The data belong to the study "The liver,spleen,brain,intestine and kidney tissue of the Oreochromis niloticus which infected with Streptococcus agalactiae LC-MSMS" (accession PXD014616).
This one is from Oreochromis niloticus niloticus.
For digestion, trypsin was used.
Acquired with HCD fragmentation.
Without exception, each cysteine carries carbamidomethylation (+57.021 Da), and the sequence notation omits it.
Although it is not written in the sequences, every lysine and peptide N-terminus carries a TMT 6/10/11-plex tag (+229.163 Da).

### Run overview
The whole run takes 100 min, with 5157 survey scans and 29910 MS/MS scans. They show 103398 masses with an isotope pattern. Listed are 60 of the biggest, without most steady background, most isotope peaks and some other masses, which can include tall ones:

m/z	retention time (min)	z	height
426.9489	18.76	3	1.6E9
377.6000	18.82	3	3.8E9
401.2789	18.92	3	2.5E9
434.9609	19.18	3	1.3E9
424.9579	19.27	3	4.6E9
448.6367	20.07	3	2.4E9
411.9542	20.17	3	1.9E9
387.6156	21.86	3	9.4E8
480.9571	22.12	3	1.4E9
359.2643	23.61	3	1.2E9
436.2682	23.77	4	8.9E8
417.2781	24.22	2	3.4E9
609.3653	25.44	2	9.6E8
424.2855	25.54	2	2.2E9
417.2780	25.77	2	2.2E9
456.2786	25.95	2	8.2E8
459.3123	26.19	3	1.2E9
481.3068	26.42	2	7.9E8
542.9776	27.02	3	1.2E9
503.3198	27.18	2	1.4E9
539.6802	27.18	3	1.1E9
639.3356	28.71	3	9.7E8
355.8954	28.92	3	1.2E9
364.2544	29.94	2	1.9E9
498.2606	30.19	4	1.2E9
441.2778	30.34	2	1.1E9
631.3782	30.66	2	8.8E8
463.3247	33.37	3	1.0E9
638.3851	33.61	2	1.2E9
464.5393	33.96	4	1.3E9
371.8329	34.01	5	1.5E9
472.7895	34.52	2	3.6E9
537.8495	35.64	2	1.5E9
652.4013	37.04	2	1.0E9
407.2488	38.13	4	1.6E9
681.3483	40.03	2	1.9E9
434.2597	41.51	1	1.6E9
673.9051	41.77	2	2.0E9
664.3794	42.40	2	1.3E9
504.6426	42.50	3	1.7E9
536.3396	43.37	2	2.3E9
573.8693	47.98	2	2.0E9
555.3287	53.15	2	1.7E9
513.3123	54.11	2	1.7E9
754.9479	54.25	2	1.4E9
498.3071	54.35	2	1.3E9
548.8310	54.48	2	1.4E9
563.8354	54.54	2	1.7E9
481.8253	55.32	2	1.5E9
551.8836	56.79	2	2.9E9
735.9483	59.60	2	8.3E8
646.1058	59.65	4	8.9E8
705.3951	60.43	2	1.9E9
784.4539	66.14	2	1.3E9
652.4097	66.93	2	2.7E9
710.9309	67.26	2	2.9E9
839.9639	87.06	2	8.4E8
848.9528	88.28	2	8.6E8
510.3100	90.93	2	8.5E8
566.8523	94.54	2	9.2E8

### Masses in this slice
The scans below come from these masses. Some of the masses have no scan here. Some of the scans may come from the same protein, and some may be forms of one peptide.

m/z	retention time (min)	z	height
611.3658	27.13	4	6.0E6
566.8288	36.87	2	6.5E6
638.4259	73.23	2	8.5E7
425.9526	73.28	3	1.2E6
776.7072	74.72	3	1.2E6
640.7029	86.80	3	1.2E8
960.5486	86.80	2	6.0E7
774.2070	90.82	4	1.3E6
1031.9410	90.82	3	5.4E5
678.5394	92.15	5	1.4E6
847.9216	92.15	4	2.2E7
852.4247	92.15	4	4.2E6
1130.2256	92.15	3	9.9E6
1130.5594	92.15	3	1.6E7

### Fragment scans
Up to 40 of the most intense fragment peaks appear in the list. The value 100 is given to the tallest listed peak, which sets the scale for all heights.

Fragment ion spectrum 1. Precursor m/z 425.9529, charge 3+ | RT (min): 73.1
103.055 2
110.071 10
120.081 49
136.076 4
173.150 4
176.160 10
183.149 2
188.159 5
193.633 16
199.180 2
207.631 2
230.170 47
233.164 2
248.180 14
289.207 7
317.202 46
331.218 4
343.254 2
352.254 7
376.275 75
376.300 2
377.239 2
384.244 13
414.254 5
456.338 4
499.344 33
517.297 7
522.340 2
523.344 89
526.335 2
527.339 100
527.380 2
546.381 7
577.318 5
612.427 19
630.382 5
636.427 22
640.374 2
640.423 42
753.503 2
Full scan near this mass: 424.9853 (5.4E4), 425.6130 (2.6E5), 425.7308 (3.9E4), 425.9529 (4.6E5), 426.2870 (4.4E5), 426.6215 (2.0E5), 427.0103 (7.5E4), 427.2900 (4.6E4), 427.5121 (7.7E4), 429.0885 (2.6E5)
Marked peaks:
376.275  y1
523.344  y2
636.427  y3
317.202  b1
414.254  b2
527.339  b3
640.423  b4
753.503  b5
289.207  a1
499.344  a3
612.427  a4
120.081  immonium F
230.170  intact tag
First choice: SPLIIFK
Conf.: very likely
From: Aldehyde dehydrogenase 9 family, member A1a, tandem duplicate 2 (ALDH9A1, A0A669D9C5)

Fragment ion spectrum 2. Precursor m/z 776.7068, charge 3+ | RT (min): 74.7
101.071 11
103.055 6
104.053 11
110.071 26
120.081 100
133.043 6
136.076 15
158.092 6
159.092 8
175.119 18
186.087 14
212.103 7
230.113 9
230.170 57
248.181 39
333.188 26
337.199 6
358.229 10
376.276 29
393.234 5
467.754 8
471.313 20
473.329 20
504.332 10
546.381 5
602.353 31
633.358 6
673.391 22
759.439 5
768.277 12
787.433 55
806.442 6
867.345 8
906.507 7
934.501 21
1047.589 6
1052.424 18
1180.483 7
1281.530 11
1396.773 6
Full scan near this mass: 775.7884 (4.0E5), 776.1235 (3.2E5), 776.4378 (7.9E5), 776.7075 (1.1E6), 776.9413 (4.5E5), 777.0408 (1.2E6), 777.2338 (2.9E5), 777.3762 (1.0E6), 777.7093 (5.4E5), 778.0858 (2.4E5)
Marked peaks:
175.119  y1
333.188  y3
1052.424  y9
1180.483  y10
1281.530  y11
358.229  b2
471.313  b3
602.353  b4
673.391  b5
787.433  b6
934.501  b7
1047.589  b8
158.092  y1-NH3
759.439  a6
906.507  a7
186.087  AN internal
212.103  TQ-H2O internal
230.113  TQ internal
101.071  immonium Q
104.053  immonium M
120.081  immonium F
133.043  immonium C(cam)
230.170  intact tag
First choice: GALMANFLTQGEVCCNGTR
Conf.: near certain
From: Aldehyde dehydrogenase 9 family, member A1a, tandem duplicate 2 (ALDH9A1, A0A669D9C5)

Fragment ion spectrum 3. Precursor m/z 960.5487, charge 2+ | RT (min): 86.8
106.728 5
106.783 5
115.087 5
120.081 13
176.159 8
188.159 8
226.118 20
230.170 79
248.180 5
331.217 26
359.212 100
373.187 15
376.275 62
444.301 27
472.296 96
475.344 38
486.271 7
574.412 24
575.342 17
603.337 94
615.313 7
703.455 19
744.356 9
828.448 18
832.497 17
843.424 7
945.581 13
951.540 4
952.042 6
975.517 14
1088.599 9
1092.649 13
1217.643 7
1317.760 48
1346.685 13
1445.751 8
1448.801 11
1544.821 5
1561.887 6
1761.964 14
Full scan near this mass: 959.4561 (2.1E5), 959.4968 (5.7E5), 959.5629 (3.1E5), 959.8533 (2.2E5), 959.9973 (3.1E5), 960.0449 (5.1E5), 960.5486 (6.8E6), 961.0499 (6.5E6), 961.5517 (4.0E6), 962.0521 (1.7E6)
Marked peaks:
376.275  y1
475.344  y2
574.412  y3
703.455  y4
832.497  y5
945.581  y6
1092.649  y7
1317.760  y9
1448.801  y10
1561.887  y11
359.212  b1
472.296  b2
603.337  b3
828.448  b5
975.517  b6
1088.599  b7
1217.643  b8
1346.685  b9
1445.751  b10
1544.821  b11
331.217  a1
444.301  a2
575.342  a3
951.540  precursor-H2O++
952.042  precursor-NH3++
226.118  PQ internal
373.187  PQF internal
486.271  PQFL internal
615.313  PQFLE internal
744.356  PQFLEE internal
120.081  immonium F
230.170  intact tag
First choice: EIMPQFLEEVVK
Conf.: near certain
From: Aldehyde dehydrogenase 9 family, member A1a, tandem duplicate 2 (ALDH9A1, A0A669D9C5)

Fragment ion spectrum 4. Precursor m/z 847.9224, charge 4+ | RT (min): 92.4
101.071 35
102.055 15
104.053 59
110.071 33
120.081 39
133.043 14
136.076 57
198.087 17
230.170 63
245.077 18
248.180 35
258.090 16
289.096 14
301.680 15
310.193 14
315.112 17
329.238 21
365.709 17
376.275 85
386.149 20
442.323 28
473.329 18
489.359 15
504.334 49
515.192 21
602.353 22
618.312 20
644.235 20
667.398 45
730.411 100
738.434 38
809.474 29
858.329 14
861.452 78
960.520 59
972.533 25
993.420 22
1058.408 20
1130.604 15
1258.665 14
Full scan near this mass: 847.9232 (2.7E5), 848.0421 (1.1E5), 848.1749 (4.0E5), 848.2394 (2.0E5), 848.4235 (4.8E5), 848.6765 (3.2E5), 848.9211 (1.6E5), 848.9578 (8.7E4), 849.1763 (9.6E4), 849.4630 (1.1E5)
Marked peaks:
376.275  y1
504.334  y2
667.398  y3
738.434  y4
809.474  y5
972.533  y6
1130.604  y8
1258.665  y9
329.238  b1
442.323  b2
602.353  b3
730.411  b4
861.452  b5
960.520  b6
245.077  DE internal
258.090  PC internal
289.096  CQ internal
315.112  PCG internal
386.149  PCGA internal
515.192  PCGAE internal
644.235  PCGAEE internal
101.071  immonium Q
102.055  immonium E
104.053  immonium M
133.043  immonium C(cam)
136.076  immonium Y
230.170  intact tag
First choice: VLCQMVPCGAEEVDEAIQSAYAAYQK
Conf.: near certain
From: Aldehyde dehydrogenase 9 family, member A1a, tandem duplicate 2 (ALDH9A1, A0A669D9C5)

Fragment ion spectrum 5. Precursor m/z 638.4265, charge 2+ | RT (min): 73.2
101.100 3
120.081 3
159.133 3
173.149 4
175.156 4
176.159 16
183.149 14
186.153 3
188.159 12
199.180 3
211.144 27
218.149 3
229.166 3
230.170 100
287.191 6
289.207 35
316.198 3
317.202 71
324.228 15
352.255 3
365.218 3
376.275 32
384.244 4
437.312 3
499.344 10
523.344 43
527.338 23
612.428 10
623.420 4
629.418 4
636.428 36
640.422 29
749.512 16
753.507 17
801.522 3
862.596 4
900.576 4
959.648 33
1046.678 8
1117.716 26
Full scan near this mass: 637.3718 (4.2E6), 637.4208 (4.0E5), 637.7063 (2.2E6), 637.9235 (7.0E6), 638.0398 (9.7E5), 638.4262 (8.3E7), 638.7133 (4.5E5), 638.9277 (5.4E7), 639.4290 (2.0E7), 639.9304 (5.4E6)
Same neutral mass as scan 1, in a different charge state and at about the same time. Recurring here: scan 1's b1, b3, b4, b5, y1, y2 and y3.
Marked peaks:
376.275  y1
523.344  y2
636.428  y3
749.512  y4
862.596  y5
959.648  y6
317.202  b1
527.338  b3
640.422  b4
753.507  b5
900.576  b6
289.207  a1
499.344  a3
612.428  a4
629.418  precursor-H2O++
183.149  PL-CO internal
211.144  PL internal
324.228  PLI internal
437.312  PLII internal
120.081  immonium F
230.170  intact tag
First choice: SPLIIFK
Conf.: very likely
From: Aldehyde dehydrogenase 9 family, member A1a, tandem duplicate 2 (ALDH9A1, A0A669D9C5)

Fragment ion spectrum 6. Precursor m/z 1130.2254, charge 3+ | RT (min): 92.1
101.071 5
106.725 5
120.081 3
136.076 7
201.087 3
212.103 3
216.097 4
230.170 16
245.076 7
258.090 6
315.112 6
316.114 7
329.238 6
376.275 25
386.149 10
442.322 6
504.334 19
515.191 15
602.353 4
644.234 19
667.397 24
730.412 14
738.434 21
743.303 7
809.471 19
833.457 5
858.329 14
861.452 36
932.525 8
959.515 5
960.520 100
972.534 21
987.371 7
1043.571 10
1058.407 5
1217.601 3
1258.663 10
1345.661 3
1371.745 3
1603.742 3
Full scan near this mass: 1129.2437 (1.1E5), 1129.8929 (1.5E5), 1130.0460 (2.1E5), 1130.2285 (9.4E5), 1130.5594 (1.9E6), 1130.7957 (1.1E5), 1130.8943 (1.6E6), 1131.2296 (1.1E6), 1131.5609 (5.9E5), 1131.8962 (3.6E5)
The same neutral mass as scan 4, at another charge and at about the same time. Recurring here: scan 4's b6, y1, y2, y3, y4, y5, y6 and y9.
Marked peaks:
376.275  y1
504.334  y2
667.397  y3
738.434  y4
809.471  y5
972.534  y6
1043.571  y7
1258.663  y9
1371.745  y10
329.238  b1
442.322  b2
602.353  b3
730.412  b4
861.452  b5
960.520  b6
1217.601  b8
1345.661  b10
1603.742  b12
833.457  a5
932.525  a6
201.087  AE internal
216.097  QS internal
245.076  DE internal
258.090  PC internal
315.112  PCG internal
316.114  DEA internal
386.149  PCGA internal
515.191  PCGAE internal
644.234  PCGAEE internal
101.071  immonium Q
136.076  immonium Y
230.170  intact tag
First choice: VLCQMVPCGAEEVDEAIQSAYAAYQK
Conf.: near certain
From: Aldehyde dehydrogenase 9 family, member A1a, tandem duplicate 2 (ALDH9A1, A0A669D9C5)

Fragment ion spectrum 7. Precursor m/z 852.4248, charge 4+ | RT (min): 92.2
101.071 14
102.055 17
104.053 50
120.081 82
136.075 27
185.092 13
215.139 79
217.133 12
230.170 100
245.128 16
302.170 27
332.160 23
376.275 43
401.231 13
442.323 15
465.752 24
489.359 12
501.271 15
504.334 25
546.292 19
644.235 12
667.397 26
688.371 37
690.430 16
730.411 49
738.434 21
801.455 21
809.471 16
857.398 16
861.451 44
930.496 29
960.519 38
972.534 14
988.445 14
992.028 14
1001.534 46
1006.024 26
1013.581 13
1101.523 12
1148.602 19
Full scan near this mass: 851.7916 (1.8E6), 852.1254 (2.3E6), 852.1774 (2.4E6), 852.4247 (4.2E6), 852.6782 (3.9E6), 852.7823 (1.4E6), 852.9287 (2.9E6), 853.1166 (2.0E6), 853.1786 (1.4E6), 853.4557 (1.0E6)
Marked peaks:
376.275  y1
504.334  y2
667.397  y3
738.434  y4
809.471  y5
972.534  y6
442.323  b2
730.411  b4
861.451  b5
960.519  b6
101.071  immonium Q
102.055  immonium E
104.053  immonium M
136.075  immonium Y
230.170  intact tag
First choice: VLCQMVP[+15.9949]CGAEEVDEAIQSAYAAYQK at M+2
Conf.: very likely
From: Aldehyde dehydrogenase 9 family, member A1a, tandem duplicate 2 (ALDH9A1, A0A669D9C5)

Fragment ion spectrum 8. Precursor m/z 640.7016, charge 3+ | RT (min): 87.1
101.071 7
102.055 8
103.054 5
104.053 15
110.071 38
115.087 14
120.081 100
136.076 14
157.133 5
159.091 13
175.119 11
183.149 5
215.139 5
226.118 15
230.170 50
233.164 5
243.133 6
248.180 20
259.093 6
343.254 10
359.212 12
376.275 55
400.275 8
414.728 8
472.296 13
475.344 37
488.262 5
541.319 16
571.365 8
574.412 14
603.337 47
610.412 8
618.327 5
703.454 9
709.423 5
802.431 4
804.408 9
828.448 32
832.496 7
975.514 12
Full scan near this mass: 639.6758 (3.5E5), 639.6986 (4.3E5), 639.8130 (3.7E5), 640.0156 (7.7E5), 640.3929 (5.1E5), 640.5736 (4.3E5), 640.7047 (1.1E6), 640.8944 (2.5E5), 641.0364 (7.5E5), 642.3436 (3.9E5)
The same neutral mass as scan 3, at another charge and at about the same time. Recurring here: scan 3's b3, b5, b6, y1, y2, y3, y4 and y5.
Marked peaks:
376.275  y1
475.344  y2
574.412  y3
703.454  y4
832.496  y5
359.212  b1
472.296  b2
603.337  b3
828.448  b5
975.514  b6
215.139  LE-CO internal
226.118  PQ internal
243.133  LE internal
259.093  EE internal
101.071  immonium Q
102.055  immonium E
104.053  immonium M
120.081  immonium F
230.170  intact tag
First choice: EIMPQFLEEVVK
Conf.: near certain
From: Aldehyde dehydrogenase 9 family, member A1a, tandem duplicate 2 (ALDH9A1, A0A669D9C5)

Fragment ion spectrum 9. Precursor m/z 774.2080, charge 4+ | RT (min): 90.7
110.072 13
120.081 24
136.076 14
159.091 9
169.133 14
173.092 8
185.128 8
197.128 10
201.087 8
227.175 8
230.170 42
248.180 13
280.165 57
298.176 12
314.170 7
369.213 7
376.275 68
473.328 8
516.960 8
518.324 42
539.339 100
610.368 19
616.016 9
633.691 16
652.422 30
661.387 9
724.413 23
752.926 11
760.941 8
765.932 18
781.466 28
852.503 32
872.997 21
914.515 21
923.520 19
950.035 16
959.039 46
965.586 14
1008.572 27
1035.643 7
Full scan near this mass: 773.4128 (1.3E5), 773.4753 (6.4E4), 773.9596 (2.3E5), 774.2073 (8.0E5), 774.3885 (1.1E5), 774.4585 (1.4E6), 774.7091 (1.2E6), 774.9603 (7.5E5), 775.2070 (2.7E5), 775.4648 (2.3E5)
Marked peaks:
376.275  y1
539.339  y2
652.422  y3
781.466  y4
852.503  y5
965.586  y6
1035.643  b5
518.324  b5++
610.368  b7++
724.413  b9++
872.997  b12++
923.520  b13++
959.039  b14++
1008.572  b15++
765.932  b10-H2O++
914.515  b13-H2O++
950.035  b14-H2O++
169.133  PV-CO internal
173.092  TA internal
185.128  LA internal
197.128  PV internal
201.087  AE internal
227.175  IL internal
280.165  TPV-H2O internal
298.176  TPV internal
314.170  LAE internal
369.213  PVTA internal
120.081  immonium F
136.076  immonium Y
230.170  intact tag
First choice: AMVFKPSPMTPVTAVILAEIYK
Conf.: near certain
From: Aldehyde dehydrogenase 9 family, member A1a, tandem duplicate 2 (ALDH9A1, A0A669D9C5)

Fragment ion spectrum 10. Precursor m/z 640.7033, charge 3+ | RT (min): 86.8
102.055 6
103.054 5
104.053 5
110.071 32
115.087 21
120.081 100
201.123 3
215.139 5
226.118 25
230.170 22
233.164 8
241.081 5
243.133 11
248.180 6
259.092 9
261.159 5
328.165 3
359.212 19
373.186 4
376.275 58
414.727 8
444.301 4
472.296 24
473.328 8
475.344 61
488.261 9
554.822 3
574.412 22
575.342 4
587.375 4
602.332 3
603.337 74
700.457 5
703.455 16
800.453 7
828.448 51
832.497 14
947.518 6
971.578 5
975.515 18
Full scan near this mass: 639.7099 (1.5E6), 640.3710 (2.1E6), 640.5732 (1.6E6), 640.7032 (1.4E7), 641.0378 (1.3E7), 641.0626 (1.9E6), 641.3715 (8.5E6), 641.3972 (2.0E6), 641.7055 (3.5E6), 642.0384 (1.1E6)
Same precursor as scan 8 and at about the same time. The peaks in common include that scan's b3, b5, b6, y1, y2, y3, y4 and y5.
Marked peaks:
376.275  y1
475.344  y2
574.412  y3
703.455  y4
832.497  y5
359.212  b1
472.296  b2
603.337  b3
828.448  b5
975.515  b6
444.301  a2
575.342  a3
800.453  a5
947.518  a6
215.139  LE-CO internal
226.118  PQ internal
233.164  FL-CO internal
241.081  EE-H2O internal
243.133  LE internal
259.092  EE internal
261.159  FL internal
373.186  PQF internal
102.055  immonium E
104.053  immonium M
120.081  immonium F
230.170  intact tag
First choice: EIMPQFLEEVVK
Conf.: near certain
From: Aldehyde dehydrogenase 9 family, member A1a, tandem duplicate 2 (ALDH9A1, A0A669D9C5)

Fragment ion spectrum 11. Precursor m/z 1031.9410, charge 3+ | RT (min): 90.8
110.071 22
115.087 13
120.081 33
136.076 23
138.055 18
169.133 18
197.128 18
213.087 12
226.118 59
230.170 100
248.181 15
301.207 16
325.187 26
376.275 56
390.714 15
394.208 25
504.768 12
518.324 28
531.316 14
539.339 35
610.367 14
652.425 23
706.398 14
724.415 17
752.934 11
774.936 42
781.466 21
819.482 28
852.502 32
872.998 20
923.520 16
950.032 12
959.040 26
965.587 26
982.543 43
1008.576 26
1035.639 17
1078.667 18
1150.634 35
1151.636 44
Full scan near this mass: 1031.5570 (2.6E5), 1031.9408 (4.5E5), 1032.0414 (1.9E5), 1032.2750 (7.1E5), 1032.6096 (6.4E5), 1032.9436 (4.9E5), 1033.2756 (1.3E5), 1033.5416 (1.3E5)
Same neutral mass as scan 9, at another charge and at about the same time. Shared peaks include scan 9's b14++, b15++, y1, y2, y3, y4, y5 and y6.
Marked peaks:
376.275  y1
539.339  y2
652.425  y3
781.466  y4
852.502  y5
965.587  y6
1078.667  y7
301.207  b1
531.316  b3
1035.639  b5
518.324  b5++
610.367  b7++
724.415  b9++
774.936  b10++
872.998  b12++
923.520  b13++
959.040  b14++
1008.576  b15++
950.032  b14-H2O++
169.133  PV-CO internal
197.128  PV internal
120.081  immonium F
136.076  immonium Y
230.170  intact tag
First choice: AMVFKPSPMTPVTAVILAEIYK
Conf.: near certain
From: Aldehyde dehydrogenase 9 family, member A1a, tandem duplicate 2 (ALDH9A1, A0A669D9C5)

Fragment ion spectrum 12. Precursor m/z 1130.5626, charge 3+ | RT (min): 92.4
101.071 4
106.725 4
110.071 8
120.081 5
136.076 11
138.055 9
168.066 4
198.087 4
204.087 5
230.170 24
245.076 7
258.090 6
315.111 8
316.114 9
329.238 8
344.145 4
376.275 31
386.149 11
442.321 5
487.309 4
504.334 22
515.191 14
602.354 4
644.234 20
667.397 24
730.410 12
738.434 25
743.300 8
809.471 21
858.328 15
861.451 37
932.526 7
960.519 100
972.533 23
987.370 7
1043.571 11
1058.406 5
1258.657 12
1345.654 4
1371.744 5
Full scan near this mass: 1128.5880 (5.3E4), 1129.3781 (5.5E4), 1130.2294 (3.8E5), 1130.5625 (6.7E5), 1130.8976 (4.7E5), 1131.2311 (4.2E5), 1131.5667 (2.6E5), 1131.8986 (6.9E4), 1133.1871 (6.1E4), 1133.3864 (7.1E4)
Marked peaks:
376.275  y1
504.334  y2
667.397  y3
738.434  y4
809.471  y5
972.533  y6
1043.571  y7
1258.657  y9
1371.744  y10
329.238  b1
442.321  b2
602.354  b3
730.410  b4
861.451  b5
960.519  b6
1345.654  b10
487.309  y2-NH3
932.526  a6
245.076  DE internal
258.090  PC internal
315.111  PCG internal
316.114  DEA internal
344.145  EVD internal
386.149  PCGA internal
515.191  PCGAE internal
644.234  PCGAEE internal
101.071  immonium Q
136.076  immonium Y
230.170  intact tag
First choice: VLCQMVPCGAEEVDEAIQSAYAAYQK at M+1
Conf.: near certain
From: Aldehyde dehydrogenase 9 family, member A1a, tandem duplicate 2 (ALDH9A1, A0A669D9C5)

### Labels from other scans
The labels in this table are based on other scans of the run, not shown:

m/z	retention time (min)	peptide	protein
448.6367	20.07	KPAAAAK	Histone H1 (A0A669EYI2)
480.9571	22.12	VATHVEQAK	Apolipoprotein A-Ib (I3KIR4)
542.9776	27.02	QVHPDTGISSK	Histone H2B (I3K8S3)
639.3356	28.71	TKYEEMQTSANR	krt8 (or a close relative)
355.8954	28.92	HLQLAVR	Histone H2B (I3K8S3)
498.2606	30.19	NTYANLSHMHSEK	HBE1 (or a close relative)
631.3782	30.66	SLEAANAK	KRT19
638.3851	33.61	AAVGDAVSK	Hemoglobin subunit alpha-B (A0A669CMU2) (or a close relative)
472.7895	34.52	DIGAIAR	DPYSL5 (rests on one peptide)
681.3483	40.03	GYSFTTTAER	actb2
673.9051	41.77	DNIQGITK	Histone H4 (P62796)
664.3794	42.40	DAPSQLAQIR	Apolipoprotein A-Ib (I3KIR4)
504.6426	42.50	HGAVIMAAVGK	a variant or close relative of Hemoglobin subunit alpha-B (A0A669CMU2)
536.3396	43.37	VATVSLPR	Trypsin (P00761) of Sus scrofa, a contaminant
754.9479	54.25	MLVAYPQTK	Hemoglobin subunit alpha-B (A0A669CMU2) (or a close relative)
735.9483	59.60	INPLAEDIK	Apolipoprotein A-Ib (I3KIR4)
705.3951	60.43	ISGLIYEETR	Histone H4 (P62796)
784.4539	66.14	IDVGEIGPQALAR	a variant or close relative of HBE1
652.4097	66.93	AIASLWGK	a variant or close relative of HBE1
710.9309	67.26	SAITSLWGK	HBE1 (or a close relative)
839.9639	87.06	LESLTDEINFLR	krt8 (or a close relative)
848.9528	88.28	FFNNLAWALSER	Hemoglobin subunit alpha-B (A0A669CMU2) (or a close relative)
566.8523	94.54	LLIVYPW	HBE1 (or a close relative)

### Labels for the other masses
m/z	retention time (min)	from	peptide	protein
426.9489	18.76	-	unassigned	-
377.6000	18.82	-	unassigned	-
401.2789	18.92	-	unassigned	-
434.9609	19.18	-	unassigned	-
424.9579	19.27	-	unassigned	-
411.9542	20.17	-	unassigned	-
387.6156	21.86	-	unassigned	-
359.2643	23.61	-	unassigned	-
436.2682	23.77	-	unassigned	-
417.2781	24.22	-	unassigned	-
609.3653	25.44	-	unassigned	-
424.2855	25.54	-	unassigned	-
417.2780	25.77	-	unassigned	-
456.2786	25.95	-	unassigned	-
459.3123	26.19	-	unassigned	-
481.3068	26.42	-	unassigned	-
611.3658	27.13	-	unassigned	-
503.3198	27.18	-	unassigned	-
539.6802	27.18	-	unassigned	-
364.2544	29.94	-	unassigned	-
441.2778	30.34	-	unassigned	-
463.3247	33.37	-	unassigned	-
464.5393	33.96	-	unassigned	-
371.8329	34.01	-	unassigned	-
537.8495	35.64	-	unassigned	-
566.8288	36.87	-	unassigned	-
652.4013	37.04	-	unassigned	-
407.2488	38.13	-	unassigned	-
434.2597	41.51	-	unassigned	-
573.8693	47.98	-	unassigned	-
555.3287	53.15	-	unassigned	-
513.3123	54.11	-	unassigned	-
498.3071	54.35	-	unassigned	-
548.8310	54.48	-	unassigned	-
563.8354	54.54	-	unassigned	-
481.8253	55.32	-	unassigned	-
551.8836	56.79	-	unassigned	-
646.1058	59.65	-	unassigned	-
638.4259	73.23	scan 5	SPLIIFK	ALDH9A1
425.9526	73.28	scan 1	SPLIIFK	ALDH9A1
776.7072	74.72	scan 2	GALMANFLTQGEVCCNGTR	ALDH9A1
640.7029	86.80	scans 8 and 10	EIMPQFLEEVVK	ALDH9A1
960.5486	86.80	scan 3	EIMPQFLEEVVK	ALDH9A1
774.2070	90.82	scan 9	AMVFKPSPMTPVTAVILAEIYK	ALDH9A1
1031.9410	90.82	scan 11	AMVFKPSPMTPVTAVILAEIYK	ALDH9A1
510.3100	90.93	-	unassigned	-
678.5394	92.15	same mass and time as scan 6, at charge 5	VLCQMVPCGAEEVDEAIQSAYAAYQK	ALDH9A1
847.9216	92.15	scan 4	VLCQMVPCGAEEVDEAIQSAYAAYQK	ALDH9A1
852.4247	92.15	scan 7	VLCQMVP[+15.9949]CGAEEVDEAIQSAYAAYQK at M+2	ALDH9A1
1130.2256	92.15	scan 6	VLCQMVPCGAEEVDEAIQSAYAAYQK	ALDH9A1
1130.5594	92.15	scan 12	VLCQMVPCGAEEVDEAIQSAYAAYQK at M+1	ALDH9A1

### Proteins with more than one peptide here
- Scans 1, 2, 3, 4, 5, 6, 7, 8, 9, 10, 11 and 12: 5 peptides of Aldehyde dehydrogenase 9 family, member A1a, tandem duplicate 2 (ALDH9A1, A0A669D9C5). These scans cover residues 50-75, 187-208, 270-276, 286-304 and 310-321 of its 532 residues.